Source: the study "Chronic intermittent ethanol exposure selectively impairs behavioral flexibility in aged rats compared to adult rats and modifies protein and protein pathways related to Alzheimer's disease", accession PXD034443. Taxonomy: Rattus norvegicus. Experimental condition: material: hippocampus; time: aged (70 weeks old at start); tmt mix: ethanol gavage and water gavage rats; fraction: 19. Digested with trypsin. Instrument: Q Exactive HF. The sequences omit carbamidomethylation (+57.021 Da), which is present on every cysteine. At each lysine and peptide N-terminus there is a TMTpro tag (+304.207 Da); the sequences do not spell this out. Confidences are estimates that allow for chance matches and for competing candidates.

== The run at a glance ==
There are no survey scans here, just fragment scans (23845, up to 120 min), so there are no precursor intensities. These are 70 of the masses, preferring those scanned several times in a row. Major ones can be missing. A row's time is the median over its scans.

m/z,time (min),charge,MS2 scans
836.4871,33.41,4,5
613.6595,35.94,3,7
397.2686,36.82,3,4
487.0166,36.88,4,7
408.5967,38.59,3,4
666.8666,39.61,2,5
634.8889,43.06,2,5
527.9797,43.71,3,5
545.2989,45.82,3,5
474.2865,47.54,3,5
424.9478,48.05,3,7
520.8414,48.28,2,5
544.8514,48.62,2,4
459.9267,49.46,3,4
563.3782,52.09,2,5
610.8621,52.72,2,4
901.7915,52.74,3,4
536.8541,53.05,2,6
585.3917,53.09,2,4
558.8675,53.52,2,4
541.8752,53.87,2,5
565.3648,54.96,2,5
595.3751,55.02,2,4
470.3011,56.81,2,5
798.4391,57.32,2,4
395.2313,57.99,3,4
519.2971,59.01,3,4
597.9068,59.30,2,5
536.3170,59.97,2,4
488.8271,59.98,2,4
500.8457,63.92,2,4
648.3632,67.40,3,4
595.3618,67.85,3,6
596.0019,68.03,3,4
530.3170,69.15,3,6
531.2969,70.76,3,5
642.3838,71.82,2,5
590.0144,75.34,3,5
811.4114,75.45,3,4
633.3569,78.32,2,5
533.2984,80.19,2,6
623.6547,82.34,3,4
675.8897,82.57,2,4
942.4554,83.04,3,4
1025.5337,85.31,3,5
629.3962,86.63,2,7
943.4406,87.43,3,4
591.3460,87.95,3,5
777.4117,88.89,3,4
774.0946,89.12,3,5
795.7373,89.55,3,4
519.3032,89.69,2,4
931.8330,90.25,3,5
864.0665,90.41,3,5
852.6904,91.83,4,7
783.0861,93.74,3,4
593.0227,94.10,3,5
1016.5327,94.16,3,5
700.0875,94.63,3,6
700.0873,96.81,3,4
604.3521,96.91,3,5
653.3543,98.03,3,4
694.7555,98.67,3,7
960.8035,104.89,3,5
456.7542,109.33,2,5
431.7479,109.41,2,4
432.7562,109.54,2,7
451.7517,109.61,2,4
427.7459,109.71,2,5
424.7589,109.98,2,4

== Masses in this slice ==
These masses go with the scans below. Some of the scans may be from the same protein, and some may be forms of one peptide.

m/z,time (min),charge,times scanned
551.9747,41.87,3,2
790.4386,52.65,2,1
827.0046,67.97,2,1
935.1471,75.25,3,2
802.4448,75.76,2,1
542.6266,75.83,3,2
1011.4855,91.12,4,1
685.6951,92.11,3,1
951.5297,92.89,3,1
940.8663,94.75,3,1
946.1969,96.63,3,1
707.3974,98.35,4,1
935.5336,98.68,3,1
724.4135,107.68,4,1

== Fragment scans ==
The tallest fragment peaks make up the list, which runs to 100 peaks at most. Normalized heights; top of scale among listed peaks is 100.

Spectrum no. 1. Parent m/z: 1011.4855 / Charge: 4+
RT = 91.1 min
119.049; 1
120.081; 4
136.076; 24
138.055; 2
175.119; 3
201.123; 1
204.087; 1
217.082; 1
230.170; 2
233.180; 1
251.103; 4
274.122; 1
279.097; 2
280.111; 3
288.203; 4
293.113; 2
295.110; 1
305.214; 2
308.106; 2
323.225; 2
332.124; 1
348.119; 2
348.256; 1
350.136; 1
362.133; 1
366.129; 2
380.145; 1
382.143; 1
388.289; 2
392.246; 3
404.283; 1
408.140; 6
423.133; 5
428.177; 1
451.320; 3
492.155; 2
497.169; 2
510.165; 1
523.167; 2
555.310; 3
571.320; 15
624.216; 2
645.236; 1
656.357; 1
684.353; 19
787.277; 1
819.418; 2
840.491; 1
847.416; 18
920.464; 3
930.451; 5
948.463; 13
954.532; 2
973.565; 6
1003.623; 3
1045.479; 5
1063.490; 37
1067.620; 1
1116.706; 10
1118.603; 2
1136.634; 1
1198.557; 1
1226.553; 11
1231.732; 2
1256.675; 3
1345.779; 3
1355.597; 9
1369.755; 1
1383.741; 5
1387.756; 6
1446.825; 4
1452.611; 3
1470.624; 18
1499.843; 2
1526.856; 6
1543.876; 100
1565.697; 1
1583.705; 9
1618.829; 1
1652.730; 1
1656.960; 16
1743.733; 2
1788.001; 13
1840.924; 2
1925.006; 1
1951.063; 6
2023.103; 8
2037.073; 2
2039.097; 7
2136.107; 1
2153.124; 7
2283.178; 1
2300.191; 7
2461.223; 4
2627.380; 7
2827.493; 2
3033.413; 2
Fragment assignments: 1543.876 is y11; 1063.490 is b6; 136.076 is immonium Y; 684.353 is b3; 1470.624 is b9; 847.416 is b4; 1656.960 is y12; 571.320 is y5; 1788.001 is y13; 948.463 is b5; 1226.553 is b7; 1116.706 is y7; 1355.597 is b8; 1583.705 is b10; 2300.191 is y17; 2153.124 is y16; 1951.063 is y14; 973.565 is int PTNDLK; 1526.856 is y11-NH3; 408.140 is int DYE; 930.451 is b5-H2O; 1045.479 is b6-H2O; 423.133 is int CFD; 251.103 is int SY; 120.081 is immonium F; 288.203 is y2; 1446.825 is y10; 1003.623 is y6; 555.310 is b2; 1452.611 is b9-H2O; 1345.779 is y9; 920.464 is a5; 280.111 is int CF-CO; 392.246 is b1; 175.119 is y1; 366.129 is int DSY; 1231.732 is y8; 305.214 is cleaved tag; 348.119 is int DSY-H2O; 293.113 is int YE; 523.167 is int DYED; 308.106 is int CF; 497.169 is int DSYM; 1743.733 is b11; 819.418 is a4; 279.097 is int DY; 382.143 is int SYM; 380.145 is int YTD; 362.133 is int YTD-H2O; 350.136 is int FDS; 428.177 is int PTND; 2283.178 is y17-NH3; 1198.557 is a7; 332.124 is int FDS-H2O; 217.082 is int TD; 656.357 is a3; 510.165 is int CFDS; 1565.697 is b10-H2O; 2136.107 is y16-NH3; 274.122 is int LC; 295.110 is int YM
Rank 1: SYEYTDYEDLCFDSYMIPTNDLKPGELR
Conf.: high, 99%
Source protein: Cytochrome c oxidase subunit 2 (Mt-co2, P00406)

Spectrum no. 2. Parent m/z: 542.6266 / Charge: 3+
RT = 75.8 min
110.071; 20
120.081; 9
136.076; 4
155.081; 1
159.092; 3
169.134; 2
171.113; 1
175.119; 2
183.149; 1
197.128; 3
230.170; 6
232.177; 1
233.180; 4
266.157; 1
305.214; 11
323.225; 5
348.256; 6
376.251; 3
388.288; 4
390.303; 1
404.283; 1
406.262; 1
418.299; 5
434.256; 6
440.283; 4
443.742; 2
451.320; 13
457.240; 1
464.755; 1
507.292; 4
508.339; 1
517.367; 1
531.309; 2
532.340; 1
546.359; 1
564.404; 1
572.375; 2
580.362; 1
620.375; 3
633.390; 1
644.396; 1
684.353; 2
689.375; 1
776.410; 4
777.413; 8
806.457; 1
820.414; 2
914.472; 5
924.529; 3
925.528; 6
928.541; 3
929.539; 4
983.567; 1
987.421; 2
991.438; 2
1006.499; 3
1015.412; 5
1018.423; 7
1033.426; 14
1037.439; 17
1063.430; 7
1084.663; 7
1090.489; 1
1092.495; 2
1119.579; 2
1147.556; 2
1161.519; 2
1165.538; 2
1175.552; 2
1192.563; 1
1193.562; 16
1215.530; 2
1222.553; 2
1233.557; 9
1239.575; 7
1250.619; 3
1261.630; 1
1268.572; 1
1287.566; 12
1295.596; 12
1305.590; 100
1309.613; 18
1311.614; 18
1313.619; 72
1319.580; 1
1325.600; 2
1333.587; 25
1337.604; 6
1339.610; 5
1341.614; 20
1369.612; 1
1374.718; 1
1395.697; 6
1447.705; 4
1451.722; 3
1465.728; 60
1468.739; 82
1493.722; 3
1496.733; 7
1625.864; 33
Fragment assignments: 1625.864 is precursor; 451.320 is y1; 305.214 is cleaved tag; 348.256 is a1; 507.292 is b2; 1250.619 is y7; 159.092 is immonium W; 620.375 is b3; 376.251 is b1; 1006.499 is y5; 1147.556 is a7; 1175.552 is b7; 820.414 is y4; 1119.579 is y6; 806.457 is b4; 689.375 is y3
Rank 1: AMLWMSEK, carrying a sodium ion in place of a proton (+21.982 Da) at an undetermined site
Conf.: low, 40%
Next best: another sequence or form, low, 60%
Source protein: ATP-dependent 6-phosphofructokinase, liver type (Pfkl, P30835), if the peptide is right

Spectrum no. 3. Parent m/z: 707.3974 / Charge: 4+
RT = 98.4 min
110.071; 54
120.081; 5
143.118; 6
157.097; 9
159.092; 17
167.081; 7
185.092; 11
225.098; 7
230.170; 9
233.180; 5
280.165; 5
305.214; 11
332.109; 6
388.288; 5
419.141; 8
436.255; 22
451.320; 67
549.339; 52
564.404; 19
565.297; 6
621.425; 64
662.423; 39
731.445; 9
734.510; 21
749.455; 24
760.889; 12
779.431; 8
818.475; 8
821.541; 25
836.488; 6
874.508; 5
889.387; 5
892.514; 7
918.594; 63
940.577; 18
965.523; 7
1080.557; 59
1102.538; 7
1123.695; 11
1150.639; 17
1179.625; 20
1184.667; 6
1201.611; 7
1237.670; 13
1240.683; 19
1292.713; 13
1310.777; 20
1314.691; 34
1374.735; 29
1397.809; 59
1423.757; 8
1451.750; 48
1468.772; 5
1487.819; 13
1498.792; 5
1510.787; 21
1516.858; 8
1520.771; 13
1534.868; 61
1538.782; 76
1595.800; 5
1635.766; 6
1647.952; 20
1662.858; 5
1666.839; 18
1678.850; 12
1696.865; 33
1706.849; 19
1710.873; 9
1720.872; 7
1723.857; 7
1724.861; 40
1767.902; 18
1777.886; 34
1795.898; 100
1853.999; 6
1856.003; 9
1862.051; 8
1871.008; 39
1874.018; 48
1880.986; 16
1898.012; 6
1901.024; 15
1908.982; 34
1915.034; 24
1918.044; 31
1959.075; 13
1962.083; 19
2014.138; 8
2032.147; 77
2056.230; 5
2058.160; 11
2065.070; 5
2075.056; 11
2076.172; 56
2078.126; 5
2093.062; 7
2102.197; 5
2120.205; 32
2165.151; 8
Fragment assignments: 1795.898 is b13; 1538.782 is b11; 451.320 is y1; 621.425 is y3; 918.594 is y6; 110.071 is immonium H; 549.339 is b2; 1451.750 is b10; 1724.861 is b12; 662.423 is b3; 1777.886 is b13-H2O; 1314.691 is b9; 1908.982 is b14; 1696.865 is a12; 821.541 is y5; 749.455 is b4; 436.255 is b1; 734.510 is y4; 1510.787 is a11; 1179.625 is b19-H2O^2; 1706.849 is b12-H2O; 564.404 is y2; 1767.902 is a13; 159.092 is immonium W; 1880.986 is a14; 1520.771 is b11-H2O; 760.889 is b11-H2O^2; 305.214 is cleaved tag; 185.092 is int PS; 2075.056 is b16-H2O; 157.097 is int PS-CO; 731.445 is b4-H2O; 818.475 is b5-H2O; 1862.051 is y14; 2165.151 is y17; 1423.757 is a10; 2093.062 is b16; 965.523 is b6; 1201.611 is b8; 1102.538 is b7; 167.081 is int PS-H2O; 225.098 is int HS; 836.488 is b5; 2065.070 is a16; 2078.126 is y16
Rank 1: MLISSEDVLHSWAIPSLGLK and a sodium ion in place of a proton (+21.982 Da), position not fixed by the fragments
Conf.: fairly high, 90%
Source protein: a variant or close relative of Cytochrome c oxidase subunit 2 (Mt-co2, P00406)

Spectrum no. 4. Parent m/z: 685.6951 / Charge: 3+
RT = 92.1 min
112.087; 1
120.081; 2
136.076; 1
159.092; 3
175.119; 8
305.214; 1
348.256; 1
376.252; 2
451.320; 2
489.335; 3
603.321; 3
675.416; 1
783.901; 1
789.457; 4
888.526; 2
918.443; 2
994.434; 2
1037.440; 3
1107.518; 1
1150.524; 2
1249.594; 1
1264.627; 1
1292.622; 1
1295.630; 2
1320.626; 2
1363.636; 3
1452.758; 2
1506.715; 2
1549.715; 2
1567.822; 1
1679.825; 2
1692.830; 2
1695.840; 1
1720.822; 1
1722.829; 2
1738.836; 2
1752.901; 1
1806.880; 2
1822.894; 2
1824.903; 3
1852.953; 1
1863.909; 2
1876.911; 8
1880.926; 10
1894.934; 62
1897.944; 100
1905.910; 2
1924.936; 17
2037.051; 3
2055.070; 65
Fragment assignments: 2055.070 is precursor; 175.119 is y1; 789.457 is b4; 489.335 is b2; 1037.440 is y8-NH3; 603.321 is y5; 159.092 is immonium W; 1363.636 is y11-NH3; 1150.524 is y9-NH3; 1549.715 is y12-NH3; 1679.825 is y13; 888.526 is b5; 1452.758 is b9; 376.252 is b1; 1752.901 is b12; 675.416 is b3; 348.256 is a1; 112.087 is immonium R-NH3; 305.214 is cleaved tag; 1249.594 is y10-NH3
Rank 1: AIWNVINWENVSQR with a sodium ion in place of a proton (+21.982 Da) (unlocalised)
Conf.: medium, 75%
Next best: another sequence or form, very low, 25%
Source protein: Superoxide dismutase [Mn], mitochondrial (Sod2, P07895), if the peptide is right

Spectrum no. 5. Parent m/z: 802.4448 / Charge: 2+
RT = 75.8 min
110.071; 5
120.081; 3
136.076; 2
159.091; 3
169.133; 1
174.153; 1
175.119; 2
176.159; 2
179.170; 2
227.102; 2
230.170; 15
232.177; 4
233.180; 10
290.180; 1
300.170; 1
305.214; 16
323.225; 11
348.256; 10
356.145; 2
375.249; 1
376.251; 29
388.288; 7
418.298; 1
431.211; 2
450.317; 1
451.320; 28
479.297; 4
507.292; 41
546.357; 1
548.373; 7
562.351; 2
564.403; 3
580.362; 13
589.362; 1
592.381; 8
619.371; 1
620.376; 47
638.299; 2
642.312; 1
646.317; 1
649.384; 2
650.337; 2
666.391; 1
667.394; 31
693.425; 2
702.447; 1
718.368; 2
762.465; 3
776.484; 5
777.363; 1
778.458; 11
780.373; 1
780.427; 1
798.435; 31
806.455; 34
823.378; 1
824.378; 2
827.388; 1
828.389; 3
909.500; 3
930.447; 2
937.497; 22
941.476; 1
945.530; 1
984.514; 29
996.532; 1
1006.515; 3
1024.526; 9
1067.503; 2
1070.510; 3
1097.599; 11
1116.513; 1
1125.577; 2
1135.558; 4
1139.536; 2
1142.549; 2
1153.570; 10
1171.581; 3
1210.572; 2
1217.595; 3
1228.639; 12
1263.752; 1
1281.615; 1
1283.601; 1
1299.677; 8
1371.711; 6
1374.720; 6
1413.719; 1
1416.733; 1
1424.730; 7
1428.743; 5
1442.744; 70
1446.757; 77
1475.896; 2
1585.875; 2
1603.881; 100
Fragment assignments: 1603.881 is precursor; 620.376 is b3; 507.292 is b2; 806.455 is b4; 667.394 is y3; 798.435 is y4; 376.251 is b1; 984.514 is y5; 451.320 is y1; 937.497 is b5; 305.214 is cleaved tag; 580.362 is y2; 1228.639 is y7; 778.458 is a4; 1097.599 is y6; 348.256 is a1; 1153.570 is b7; 1024.526 is b6; 592.381 is a3; 479.297 is a2; 1135.558 is b7-H2O; 1006.515 is b6-H2O; 159.091 is immonium W; 909.500 is a5; 1125.577 is a7; 562.351 is y2-H2O; 431.211 is int MLW; 649.384 is y3-H2O; 996.532 is a6; 300.170 is int LW; 780.427 is y4-H2O
Rank 1: AMLWMSEK
Conf.: high, 99%
Source protein: ATP-dependent 6-phosphofructokinase, liver type (Pfkl, P30835)

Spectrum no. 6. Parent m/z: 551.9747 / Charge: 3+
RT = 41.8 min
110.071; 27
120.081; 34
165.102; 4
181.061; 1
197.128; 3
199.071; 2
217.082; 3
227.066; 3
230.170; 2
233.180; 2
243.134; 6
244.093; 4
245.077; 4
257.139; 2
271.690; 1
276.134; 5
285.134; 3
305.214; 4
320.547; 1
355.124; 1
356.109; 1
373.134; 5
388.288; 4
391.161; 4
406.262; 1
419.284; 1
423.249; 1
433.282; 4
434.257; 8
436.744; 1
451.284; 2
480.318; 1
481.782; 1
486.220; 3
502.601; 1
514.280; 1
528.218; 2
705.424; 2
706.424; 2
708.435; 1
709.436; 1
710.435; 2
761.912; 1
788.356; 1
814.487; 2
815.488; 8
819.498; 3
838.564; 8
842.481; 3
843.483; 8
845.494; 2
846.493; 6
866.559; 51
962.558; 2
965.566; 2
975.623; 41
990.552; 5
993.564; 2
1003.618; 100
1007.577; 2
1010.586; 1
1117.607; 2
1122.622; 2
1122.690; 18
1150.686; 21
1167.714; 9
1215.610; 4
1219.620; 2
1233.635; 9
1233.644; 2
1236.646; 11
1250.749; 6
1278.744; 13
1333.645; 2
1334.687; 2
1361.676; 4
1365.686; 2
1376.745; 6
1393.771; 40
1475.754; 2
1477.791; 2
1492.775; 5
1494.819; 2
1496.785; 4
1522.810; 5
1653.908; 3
Fragment assignments: 1003.618 is b3; 866.559 is b2; 975.623 is a3; 1393.771 is b6; 120.081 is immonium F; 110.071 is immonium H; 1150.686 is b4; 1122.690 is a4; 1278.744 is b5; 434.257 is b1; 838.564 is a2; 1376.745 is b6-NH3; 1250.749 is a5; 243.134 is y2-H2O; 1522.810 is b7; 276.134 is int FQ; 373.134 is int QDE; 391.161 is int FQD; 305.214 is cleaved tag; 245.077 is int DE; 244.093 is int QD; 217.082 is int DE-CO; 227.066 is int DE-H2O; 285.134 is int HF; 1653.908 is precursor; 486.220 is y4-H2O; 528.218 is int HFQD; 1494.819 is a7; 257.139 is int HF-CO; 845.494 is int KHFQ; 355.124 is int QDE-H2O; 761.912 is b7^2; 788.356 is y6; 406.262 is a1
Rank 1: EKHFQDEL
Conf.: high, 99%
Source protein: Thioredoxin domain-containing protein 12 (Txndc12, Q498E0)

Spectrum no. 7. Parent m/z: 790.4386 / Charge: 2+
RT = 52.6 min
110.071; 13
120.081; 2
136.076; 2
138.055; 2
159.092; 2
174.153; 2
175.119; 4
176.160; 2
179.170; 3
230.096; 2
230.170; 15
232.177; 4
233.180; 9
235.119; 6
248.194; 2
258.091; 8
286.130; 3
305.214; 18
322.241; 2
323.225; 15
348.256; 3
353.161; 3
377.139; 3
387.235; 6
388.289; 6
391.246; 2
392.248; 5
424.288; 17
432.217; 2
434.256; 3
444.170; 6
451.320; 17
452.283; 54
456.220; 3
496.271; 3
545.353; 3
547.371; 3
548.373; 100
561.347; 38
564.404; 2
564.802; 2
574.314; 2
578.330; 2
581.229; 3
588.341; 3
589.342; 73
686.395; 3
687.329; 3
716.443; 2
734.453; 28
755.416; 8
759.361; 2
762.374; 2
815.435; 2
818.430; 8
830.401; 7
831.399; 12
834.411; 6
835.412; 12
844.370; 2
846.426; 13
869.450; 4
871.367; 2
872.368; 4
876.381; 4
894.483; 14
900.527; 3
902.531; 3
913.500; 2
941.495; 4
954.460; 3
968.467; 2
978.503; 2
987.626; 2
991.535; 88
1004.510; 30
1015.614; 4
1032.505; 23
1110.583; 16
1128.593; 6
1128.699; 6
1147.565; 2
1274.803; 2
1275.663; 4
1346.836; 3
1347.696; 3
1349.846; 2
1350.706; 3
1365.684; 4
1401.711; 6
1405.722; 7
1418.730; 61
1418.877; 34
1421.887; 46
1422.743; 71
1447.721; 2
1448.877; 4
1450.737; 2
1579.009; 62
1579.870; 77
Fragment assignments: 548.373 is y2; 991.535 is y5; 1579.870 is precursor; 589.342 is b2; 452.283 is b1; 561.347 is a2; 1004.510 is a5; 734.453 is y3; 1032.505 is b5; 305.214 is cleaved tag; 451.320 is y1; 424.288 is a1; 894.483 is y4; 846.426 is b4; 110.071 is immonium H; 818.430 is a4; 258.091 is int PC; 1128.593 is y6; 444.170 is int PCW; 235.119 is int HP; 686.395 is b3; 496.271 is y5^2; 581.229 is int HPCW; 564.802 is y6^2; 120.081 is immonium F; 159.092 is immonium W; 230.096 is int PC-CO; 716.443 is y3-H2O
Rank 1: FHPCWPK
Conf.: high, 99%
Source protein: Ectonucleoside triphosphate diphosphohydrolase 2 (Entpd2, O35795)

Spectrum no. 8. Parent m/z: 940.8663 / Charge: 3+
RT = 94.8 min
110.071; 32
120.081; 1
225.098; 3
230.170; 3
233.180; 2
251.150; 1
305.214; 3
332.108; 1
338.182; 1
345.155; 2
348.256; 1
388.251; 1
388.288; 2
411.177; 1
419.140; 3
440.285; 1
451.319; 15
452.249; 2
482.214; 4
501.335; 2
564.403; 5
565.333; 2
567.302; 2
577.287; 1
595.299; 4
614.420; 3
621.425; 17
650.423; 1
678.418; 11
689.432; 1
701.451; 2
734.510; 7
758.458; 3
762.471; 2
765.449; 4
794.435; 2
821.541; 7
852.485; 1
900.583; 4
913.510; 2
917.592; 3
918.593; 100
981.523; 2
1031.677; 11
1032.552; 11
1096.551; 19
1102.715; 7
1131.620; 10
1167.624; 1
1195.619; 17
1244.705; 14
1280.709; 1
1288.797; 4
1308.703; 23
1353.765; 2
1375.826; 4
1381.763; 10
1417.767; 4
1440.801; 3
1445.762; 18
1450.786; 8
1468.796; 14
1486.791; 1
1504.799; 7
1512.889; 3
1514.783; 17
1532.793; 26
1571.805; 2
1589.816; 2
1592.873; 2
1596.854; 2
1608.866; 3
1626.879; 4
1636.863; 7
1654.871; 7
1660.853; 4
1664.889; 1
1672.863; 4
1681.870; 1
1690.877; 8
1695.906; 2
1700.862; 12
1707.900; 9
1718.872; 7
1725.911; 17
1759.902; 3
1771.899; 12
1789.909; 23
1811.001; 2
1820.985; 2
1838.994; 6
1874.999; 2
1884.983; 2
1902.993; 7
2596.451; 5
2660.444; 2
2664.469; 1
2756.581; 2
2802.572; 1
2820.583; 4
Against scan 3, the neutral mass is about 5.98 Da lighter. Shared peaks include scan 3's y1, y2, y3, y4, y5 and y6. Moved by the same mass: that scan's b7 to 1096.551, b8 to 1195.619, b9 to 1308.703, b10 to 1445.762, b11 to 1532.793.
Fragment assignments: 918.593 is y6; 110.071 is immonium H; 1532.793 is b11; 1308.703 is b9; 1789.909 is b13; 1096.551 is b7; 1445.762 is b10; 1195.619 is b8; 1725.911 is b13-CH4SO; 621.425 is y3; 1514.783 is b11-H2O; 451.319 is y1; 1468.796 is b11-CH4SO; 1244.705 is b9-CH4SO; 1700.862 is b12-H2O; 1771.899 is b13-H2O; 1032.552 is b7-CH4SO; 1031.677 is y7; 678.418 is b3; 1131.620 is b8-CH4SO; 1381.763 is b10-CH4SO; 1690.877 is a12; 1718.872 is b12; 1102.715 is y8; 821.541 is y5; 734.510 is y4; 1504.799 is a11; 1654.871 is b12-CH4SO; 1902.993 is b14; 1838.994 is b14-CH4SO; 564.403 is y2; 765.449 is b4; 1288.797 is y9; 1375.826 is y10; 2820.583 is precursor; 482.214 is int HSWA; 900.583 is y6-H2O; 1417.767 is a10; 614.420 is b3-CH4SO; 225.098 is int HS; 1512.889 is y11; 419.140 is int SSED; 305.214 is cleaved tag; 1874.999 is a14; 565.333 is b2; 452.249 is b1; 981.523 is b6; 345.155 is int SWA; 1884.983 is b14-H2O; 501.335 is b2-CH4SO; 701.451 is b4-CH4SO; 332.108 is int SED; 251.150 is int LH; 411.177 is int HSW; 852.485 is b5; 1280.709 is a9; 1167.624 is a8; 338.182 is int LHS; 650.423 is a3
Rank 1: M(+15.99)LISSEDVLHSWAIPSLGLK
Conf.: high, 99%
Source protein: a variant or close relative of Cytochrome c oxidase subunit 2 (Mt-co2, P00406)

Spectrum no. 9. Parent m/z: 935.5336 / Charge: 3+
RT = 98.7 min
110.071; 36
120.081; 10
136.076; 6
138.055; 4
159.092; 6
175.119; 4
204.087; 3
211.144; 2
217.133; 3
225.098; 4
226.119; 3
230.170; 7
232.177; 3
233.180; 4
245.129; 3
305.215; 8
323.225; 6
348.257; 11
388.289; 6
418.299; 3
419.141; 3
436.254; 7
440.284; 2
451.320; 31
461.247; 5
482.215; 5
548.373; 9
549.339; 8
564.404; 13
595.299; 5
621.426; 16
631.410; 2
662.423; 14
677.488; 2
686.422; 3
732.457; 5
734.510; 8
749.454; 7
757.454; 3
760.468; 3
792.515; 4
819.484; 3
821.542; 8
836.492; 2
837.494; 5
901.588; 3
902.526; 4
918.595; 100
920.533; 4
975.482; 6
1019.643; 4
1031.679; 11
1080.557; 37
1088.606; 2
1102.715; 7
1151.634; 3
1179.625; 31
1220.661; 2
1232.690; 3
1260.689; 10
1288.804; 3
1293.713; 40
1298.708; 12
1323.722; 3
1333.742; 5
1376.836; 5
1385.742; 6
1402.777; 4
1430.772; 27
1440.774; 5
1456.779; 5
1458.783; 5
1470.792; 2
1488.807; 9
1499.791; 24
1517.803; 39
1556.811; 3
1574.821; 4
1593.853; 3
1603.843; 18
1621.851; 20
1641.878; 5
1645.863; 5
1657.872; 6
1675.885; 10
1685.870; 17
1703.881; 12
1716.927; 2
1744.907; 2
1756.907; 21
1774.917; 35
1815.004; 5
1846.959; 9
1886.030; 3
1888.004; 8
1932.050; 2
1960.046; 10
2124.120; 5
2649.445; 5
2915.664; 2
Against scan 8, this peptide measures about 16.00 Da lighter. Shared peaks include scan 8's y2, y3, y4, y5, y6, y7, y8 and y9. Shifted by that mass: that scan's b1 to 436.254, b2 to 549.339, b3 to 662.423, b4 to 749.454, b5 to 836.492.
Fragment assignments: 918.595 is y6; 1080.557 is b7; 110.071 is immonium H; 1179.625 is b8; 451.320 is y1; 621.426 is y3; 662.423 is b3; 564.404 is y2; 1031.679 is y7; 549.339 is b2; 305.215 is cleaved tag; 821.542 is y5; 734.510 is y4; 749.454 is b4; 436.254 is b1; 1102.715 is y8; 159.092 is immonium W; 482.215 is int HSWA; 920.533 is y14^2; 419.141 is int SSED; 1288.804 is y9; 1151.634 is a8; 836.492 is b5
Rank 1: MLISSEDVLHSWAIPSLGLK
Conf.: high, 99%
Source protein: a variant or close relative of Cytochrome c oxidase subunit 2 (Mt-co2, P00406)

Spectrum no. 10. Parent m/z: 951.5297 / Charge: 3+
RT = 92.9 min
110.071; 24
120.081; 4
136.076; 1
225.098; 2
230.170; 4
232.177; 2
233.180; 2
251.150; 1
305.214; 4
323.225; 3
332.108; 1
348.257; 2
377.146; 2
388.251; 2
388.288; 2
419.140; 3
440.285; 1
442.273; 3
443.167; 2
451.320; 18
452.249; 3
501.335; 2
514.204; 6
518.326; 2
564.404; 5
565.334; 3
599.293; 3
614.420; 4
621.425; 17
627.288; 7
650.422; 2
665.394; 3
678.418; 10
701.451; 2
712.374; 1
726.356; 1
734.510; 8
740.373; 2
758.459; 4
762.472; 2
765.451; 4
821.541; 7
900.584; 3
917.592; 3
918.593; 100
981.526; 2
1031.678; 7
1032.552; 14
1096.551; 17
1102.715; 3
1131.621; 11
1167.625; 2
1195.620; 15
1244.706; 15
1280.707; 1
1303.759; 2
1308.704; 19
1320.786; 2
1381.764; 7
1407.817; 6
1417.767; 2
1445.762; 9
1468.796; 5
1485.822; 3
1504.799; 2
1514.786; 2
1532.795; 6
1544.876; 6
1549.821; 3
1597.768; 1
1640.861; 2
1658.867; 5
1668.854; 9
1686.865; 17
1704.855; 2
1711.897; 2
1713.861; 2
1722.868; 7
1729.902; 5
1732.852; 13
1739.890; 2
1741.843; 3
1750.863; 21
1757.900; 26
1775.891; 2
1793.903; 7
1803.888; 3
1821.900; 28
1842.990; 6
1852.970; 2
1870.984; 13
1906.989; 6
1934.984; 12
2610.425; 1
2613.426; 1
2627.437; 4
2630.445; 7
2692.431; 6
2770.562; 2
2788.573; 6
Compared with scan 8, the neutral mass is about 31.99 Da heavier. Shared peaks include scan 8's y1, y2, y3, y4, y5, y6, y7 and y8. Moved by the same mass: that scan's b12 to 1750.863, b13 to 1821.900, b14 to 1934.984, y9 to 1320.786, y10 to 1407.817.
Fragment assignments: 918.593 is y6; 1821.900 is b13; 1757.900 is b13-CH4SO; 110.071 is immonium H; 1750.863 is b12; 1308.704 is b9; 451.320 is y1; 621.425 is y3; 1096.551 is b7; 1686.865 is b12-CH4SO; 1195.620 is b8; 1244.706 is b9-CH4SO; 1032.552 is b7-CH4SO; 1870.984 is b14-CH4SO; 1732.852 is b12-H2O; 1934.984 is b14; 1131.621 is b8-CH4SO; 678.418 is b3; 1445.762 is b10; 734.510 is y4; 1793.903 is a13; 1031.678 is y7; 1381.764 is b10-CH4SO; 1722.868 is a12; 821.541 is y5; 1544.876 is y11; 1906.989 is a14; 1407.817 is y10; 514.204 is int HSW(+31.99)A; 1532.795 is b11; 1468.796 is b11-CH4SO; 564.404 is y2; 765.451 is b4; 305.214 is cleaved tag; 614.420 is b3-CH4SO; 1102.715 is y8; 900.584 is y6-H2O; 565.334 is b2; 452.249 is b1; 419.140 is int SSED; 1803.888 is b13-H2O; 377.146 is int SW(+31.99)A; 1320.786 is y9; 443.167 is int HSW(+31.99); 981.526 is b6; 1303.759 is y9-NH3; 501.335 is b2-CH4SO; 225.098 is int HS; 1514.786 is b11-H2O; 701.451 is b4-CH4SO; 1417.767 is a10; 1167.625 is a8; 1504.799 is a11; 650.422 is a3; 1280.707 is a9; 251.150 is int LH; 332.108 is int SED
Rank 1: M(+15.99)LISSEDVLHSW(+31.99)AIPSLGLK
Conf.: fairly high, 90%
Source protein: a variant or close relative of Cytochrome c oxidase subunit 2 (Mt-co2, P00406)

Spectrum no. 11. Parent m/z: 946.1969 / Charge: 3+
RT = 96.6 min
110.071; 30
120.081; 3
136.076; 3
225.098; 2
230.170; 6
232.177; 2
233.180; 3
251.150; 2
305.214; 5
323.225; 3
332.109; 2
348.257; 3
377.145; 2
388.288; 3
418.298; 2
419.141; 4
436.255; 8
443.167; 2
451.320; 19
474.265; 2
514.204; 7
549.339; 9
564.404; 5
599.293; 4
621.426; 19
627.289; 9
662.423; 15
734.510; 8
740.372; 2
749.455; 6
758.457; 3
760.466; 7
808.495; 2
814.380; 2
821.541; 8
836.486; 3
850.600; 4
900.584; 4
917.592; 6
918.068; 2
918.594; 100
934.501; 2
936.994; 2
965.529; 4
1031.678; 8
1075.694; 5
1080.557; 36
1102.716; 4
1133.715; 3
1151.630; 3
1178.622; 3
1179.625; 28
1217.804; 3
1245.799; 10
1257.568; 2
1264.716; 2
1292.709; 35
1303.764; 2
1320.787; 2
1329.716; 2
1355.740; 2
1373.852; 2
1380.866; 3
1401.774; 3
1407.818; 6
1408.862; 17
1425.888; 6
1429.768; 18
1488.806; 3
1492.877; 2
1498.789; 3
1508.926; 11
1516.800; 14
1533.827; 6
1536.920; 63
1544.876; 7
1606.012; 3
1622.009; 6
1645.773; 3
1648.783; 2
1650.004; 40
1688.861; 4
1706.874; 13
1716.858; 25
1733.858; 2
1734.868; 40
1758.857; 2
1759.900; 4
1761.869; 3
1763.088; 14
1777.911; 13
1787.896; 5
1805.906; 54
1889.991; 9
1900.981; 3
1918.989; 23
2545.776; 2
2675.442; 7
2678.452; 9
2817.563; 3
Relative to scan 10, this peptide measures about 16.00 Da lighter. The peaks in common include scan 10's y4, y5, y6, y7, y8, y9, y10 and y11. Moved by the same mass: scan 10's b1 to 436.255, b2 to 549.339, b3 to 662.423, b4 to 749.455, b6 to 965.529.
Fragment assignments: 918.594 is y6; 1805.906 is b13; 1734.868 is b12; 1080.557 is b7; 1292.709 is b9; 110.071 is immonium H; 1179.625 is b8; 1716.858 is b12-H2O; 1918.989 is b14; 451.320 is y1; 621.426 is y3; 1429.768 is b10; 662.423 is b3; 1516.800 is b11; 1706.874 is a12; 1777.911 is a13; 549.339 is b2; 1031.678 is y7; 734.510 is y4; 436.255 is b1; 821.541 is y5; 1544.876 is y11; 514.204 is int HSW(+31.99)A; 1407.818 is y10; 749.455 is b4; 305.214 is cleaved tag; 1787.896 is b13-H2O; 564.404 is y2; 965.529 is b6; 419.141 is int SSED; 900.584 is y6-H2O; 1102.716 is y8; 1401.774 is a10; 1498.789 is b11-H2O; 1151.630 is a8; 836.486 is b5; 1488.806 is a11; 1900.981 is b14-H2O; 1303.764 is y9-NH3; 225.098 is int HS; 377.145 is int SW(+31.99)A; 1320.787 is y9; 443.167 is int HSW(+31.99); 1264.716 is a9; 251.150 is int LH; 332.109 is int SED; 808.495 is a5
Rank 1: MLISSEDVLHSW(+31.99)AIPSLGLK
Conf.: fairly high, 90%
Source protein: a variant or close relative of Cytochrome c oxidase subunit 2 (Mt-co2, P00406)

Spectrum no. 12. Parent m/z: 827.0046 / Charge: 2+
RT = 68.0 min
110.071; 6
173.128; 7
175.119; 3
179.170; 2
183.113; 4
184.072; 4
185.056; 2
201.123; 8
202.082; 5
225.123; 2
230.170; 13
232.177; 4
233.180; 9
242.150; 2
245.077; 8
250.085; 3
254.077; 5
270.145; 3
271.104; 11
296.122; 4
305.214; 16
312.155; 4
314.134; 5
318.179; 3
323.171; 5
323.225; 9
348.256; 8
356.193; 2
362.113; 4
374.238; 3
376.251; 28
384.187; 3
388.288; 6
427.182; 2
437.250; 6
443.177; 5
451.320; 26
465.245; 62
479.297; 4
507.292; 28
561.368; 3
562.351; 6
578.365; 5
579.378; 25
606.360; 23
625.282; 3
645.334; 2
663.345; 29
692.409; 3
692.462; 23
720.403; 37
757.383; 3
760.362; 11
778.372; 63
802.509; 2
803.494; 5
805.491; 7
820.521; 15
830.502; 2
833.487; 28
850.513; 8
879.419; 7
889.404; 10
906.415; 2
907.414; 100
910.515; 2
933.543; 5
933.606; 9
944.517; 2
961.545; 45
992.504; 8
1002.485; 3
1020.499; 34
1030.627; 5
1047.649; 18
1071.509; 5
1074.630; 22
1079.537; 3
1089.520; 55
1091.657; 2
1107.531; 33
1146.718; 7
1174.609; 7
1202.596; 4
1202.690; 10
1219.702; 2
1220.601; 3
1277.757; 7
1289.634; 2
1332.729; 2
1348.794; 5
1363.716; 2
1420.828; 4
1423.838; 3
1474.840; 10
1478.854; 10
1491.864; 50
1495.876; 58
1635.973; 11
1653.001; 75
Fragment assignments: 1653.001 is precursor; 961.545 is b6; 720.403 is b4; 507.292 is b2; 833.487 is b5; 376.251 is b1; 451.320 is y1; 579.378 is y2; 692.462 is y3; 606.360 is b3; 1074.630 is b7; 1047.649 is y6; 305.214 is cleaved tag; 820.521 is y4; 1202.690 is b8; 933.606 is y5; 348.256 is a1; 1277.757 is y8; 1146.718 is y7; 805.491 is a5; 562.351 is y2-NH3; 578.365 is a3; 803.494 is y4-NH3; 1030.627 is y6-NH3; 479.297 is a2; 692.409 is a4; 561.368 is y2-H2O; 356.193 is int NLQ; 944.517 is b6-NH3; 802.509 is y4-H2O
Rank 1: AMVNLQIQK
Conf.: high, 99%
Source protein: CDGSH iron-sulfur domain-containing protein 1 (Cisd1, B0K020)

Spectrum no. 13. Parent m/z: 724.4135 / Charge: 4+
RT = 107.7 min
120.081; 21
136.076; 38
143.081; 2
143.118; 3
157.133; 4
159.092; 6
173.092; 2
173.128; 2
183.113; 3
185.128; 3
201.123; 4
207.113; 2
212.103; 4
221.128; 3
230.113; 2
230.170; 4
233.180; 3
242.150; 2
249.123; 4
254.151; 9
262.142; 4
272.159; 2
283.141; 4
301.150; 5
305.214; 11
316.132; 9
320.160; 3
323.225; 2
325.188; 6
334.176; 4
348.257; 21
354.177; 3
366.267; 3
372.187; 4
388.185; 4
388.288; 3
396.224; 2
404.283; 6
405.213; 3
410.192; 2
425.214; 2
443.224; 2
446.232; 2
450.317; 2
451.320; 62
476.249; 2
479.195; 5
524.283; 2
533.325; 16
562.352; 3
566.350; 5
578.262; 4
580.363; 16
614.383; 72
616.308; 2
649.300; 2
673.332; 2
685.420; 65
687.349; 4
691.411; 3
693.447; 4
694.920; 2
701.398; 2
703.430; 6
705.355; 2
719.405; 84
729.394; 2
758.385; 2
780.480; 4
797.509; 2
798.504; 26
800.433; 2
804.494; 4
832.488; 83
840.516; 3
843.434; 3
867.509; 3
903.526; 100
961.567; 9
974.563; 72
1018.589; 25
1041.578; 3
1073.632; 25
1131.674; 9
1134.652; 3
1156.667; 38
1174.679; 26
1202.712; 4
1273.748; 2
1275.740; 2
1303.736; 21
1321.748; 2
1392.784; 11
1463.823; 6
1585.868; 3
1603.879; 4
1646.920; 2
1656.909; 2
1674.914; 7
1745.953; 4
Fragment assignments: 903.526 is b5; 719.405 is b3; 832.488 is b4; 614.383 is y2; 974.563 is b6; 685.420 is y3; 451.320 is y1; 1156.667 is b8-H2O; 136.076 is immonium Y; 1174.679 is b8; 798.504 is y4; 1073.632 is b7; 1018.589 is y6; 1303.736 is b9-H2O; 120.081 is immonium F; 533.325 is b2; 305.214 is cleaved tag; 1392.784 is b10; 316.132 is int EW; 961.567 is y5; 254.151 is int AVT-H2O; 1131.674 is y7; 1674.914 is b14-H2O; 404.283 is b1; 159.092 is immonium W; 1463.823 is b11; 301.150 is int AAGT; 334.176 is int LGY; 804.494 is a4; 201.123 is int VT; 1745.953 is b15-H2O; 1603.879 is b13-H2O; 1202.712 is y8; 212.103 is int AGT-H2O; 249.123 is int TF; 157.133 is int IA-CO; 185.128 is int IA; 691.411 is a3; 320.160 is int TFA; 183.113 is int VT-H2O; 221.128 is int TF-CO; 405.213 is int ALGY; 701.398 is b3-H2O; 272.159 is int AVT; 1321.748 is b9; 173.128 is int VT-CO; 1273.748 is y9; 143.081 is int AA; 173.092 is int TA; 230.113 is int AGT; 242.150 is int AAV
Rank 1: VEWIAAVTFAAGTAALGYLAYK
Conf.: high, 99%
Source protein: CDGSH iron-sulfur domain-containing protein 1 (Cisd1, B0K020)

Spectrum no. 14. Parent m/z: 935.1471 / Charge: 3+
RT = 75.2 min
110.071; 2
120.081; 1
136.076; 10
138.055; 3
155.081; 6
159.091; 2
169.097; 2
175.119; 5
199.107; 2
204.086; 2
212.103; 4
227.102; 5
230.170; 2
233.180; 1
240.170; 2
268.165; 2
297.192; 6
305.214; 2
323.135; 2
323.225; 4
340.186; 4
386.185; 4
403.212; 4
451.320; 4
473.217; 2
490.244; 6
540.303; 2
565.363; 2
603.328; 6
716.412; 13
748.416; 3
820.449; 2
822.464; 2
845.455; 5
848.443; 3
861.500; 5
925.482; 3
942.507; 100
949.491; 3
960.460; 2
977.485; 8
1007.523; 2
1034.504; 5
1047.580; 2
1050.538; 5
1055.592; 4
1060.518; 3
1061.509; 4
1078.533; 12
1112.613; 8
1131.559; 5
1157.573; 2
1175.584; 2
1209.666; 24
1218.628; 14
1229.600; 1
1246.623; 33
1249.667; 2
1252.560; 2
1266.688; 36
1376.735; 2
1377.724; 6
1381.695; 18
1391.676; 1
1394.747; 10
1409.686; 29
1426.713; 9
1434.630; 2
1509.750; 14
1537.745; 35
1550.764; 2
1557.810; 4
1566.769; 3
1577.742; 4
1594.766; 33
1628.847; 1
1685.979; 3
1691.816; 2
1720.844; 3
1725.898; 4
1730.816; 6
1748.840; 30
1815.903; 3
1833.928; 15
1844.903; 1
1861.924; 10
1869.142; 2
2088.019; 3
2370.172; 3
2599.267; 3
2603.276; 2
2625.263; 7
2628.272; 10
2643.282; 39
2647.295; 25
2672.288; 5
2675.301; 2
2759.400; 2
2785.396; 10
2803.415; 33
Fragment assignments: 942.507 is y8; 1266.688 is y12; 1537.745 is b10; 1246.623 is b8; 2803.415 is precursor; 1594.766 is b11; 1748.840 is b13; 1409.686 is b9; 1209.666 is y11; 1381.695 is a9; 1833.928 is a14; 1218.628 is a8; 1509.750 is a10; 716.412 is y6; 1078.533 is b6; 1861.924 is b14; 1394.747 is y13; 136.076 is immonium Y; 977.485 is b5; 1112.613 is y10; 490.244 is y4; 1730.816 is b13-H2O; 155.081 is int GP; 603.328 is y5; 1377.724 is y13-NH3; 1050.538 is a6; 1034.504 is y19-NH3^2; 845.455 is y7; 227.102 is int PE; 175.119 is y1; 1055.592 is y9; 386.185 is y3-NH3; 403.212 is y3; 1061.509 is b6-NH3; 1725.898 is y16; 1557.810 is y14; 340.186 is int IPE; 1577.742 is b11-NH3; 212.103 is int GPG; 1060.518 is b6-H2O; 925.482 is y8-NH3; 1720.844 is a13; 848.443 is b4; 2088.019 is b16; 2370.172 is y21; 1566.769 is a11; 949.491 is a5; 1175.584 is b7; 1691.816 is b12; 1157.573 is b7-H2O; 199.107 is int TP; 473.217 is y4-NH3; 305.214 is cleaved tag; 1376.735 is y13-H2O; 268.165 is int PGI; 169.097 is int PA; 1249.667 is y12-NH3; 960.460 is b5-NH3; 820.449 is a4; 540.303 is int PELLS; 1628.847 is y15; 1391.676 is b9-H2O; 1844.903 is b14-NH3; 1229.600 is b8-NH3
Rank 1: EREEETPAYQGPGIPELLSPMR
Conf.: high, 99%
Source protein: Protein OS-9 (Os9, Q5RKH6)

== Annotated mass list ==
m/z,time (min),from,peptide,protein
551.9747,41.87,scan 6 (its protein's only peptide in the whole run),EKHFQDEL,Txndc12 (rests on one peptide)
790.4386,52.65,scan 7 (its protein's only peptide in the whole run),FHPCWPK,Entpd2 (rests on one peptide)
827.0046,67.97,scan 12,AMVNLQIQK,Cisd1
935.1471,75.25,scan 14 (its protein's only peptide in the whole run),EREEETPAYQGPGIPELLSPMR,Os9 (rests on one peptide)
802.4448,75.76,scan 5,AMLWMSEK,Pfkl
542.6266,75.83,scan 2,AMLWMSEK with a sodium ion in place of a proton (+21.982 Da) (unlocalised) (only a guess),"Pfkl, if the peptide is right"
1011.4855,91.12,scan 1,SYEYTDYEDLCFDSYMIPTNDLKPGELR,Mt-co2
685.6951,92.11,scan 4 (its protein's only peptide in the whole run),"AIWNVINWENVSQR, carrying a sodium ion in place of a proton (+21.982 Da) at an undetermined site (uncertain)","Sod2, if the peptide is right (rests on one peptide)"
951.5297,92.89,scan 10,M(+15.99)LISSEDVLHSW(+31.99)AIPSLGLK,a variant or close relative of Mt-co2
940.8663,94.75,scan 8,M(+15.99)LISSEDVLHSWAIPSLGLK,a variant or close relative of Mt-co2
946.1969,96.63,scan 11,MLISSEDVLHSW(+31.99)AIPSLGLK,a variant or close relative of Mt-co2
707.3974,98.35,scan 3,MLISSEDVLHSWAIPSLGLK + a sodium ion in place of a proton (+21.982 Da) (site open),a variant or close relative of Mt-co2
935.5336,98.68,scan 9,MLISSEDVLHSWAIPSLGLK,a variant or close relative of Mt-co2
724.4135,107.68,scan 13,VEWIAAVTFAAGTAALGYLAYK,Cisd1

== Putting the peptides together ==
- Scans 1, 3, 8, 9, 10 and 11: 2 peptides of Cytochrome c oxidase subunit 2 (Mt-co2, P00406) or of its close relatives.
- Scans 12 and 13: 2 peptides of CDGSH iron-sulfur domain-containing protein 1 (Cisd1, B0K020). These scans cover residues 11-32 and 43-51 of its 108 residues.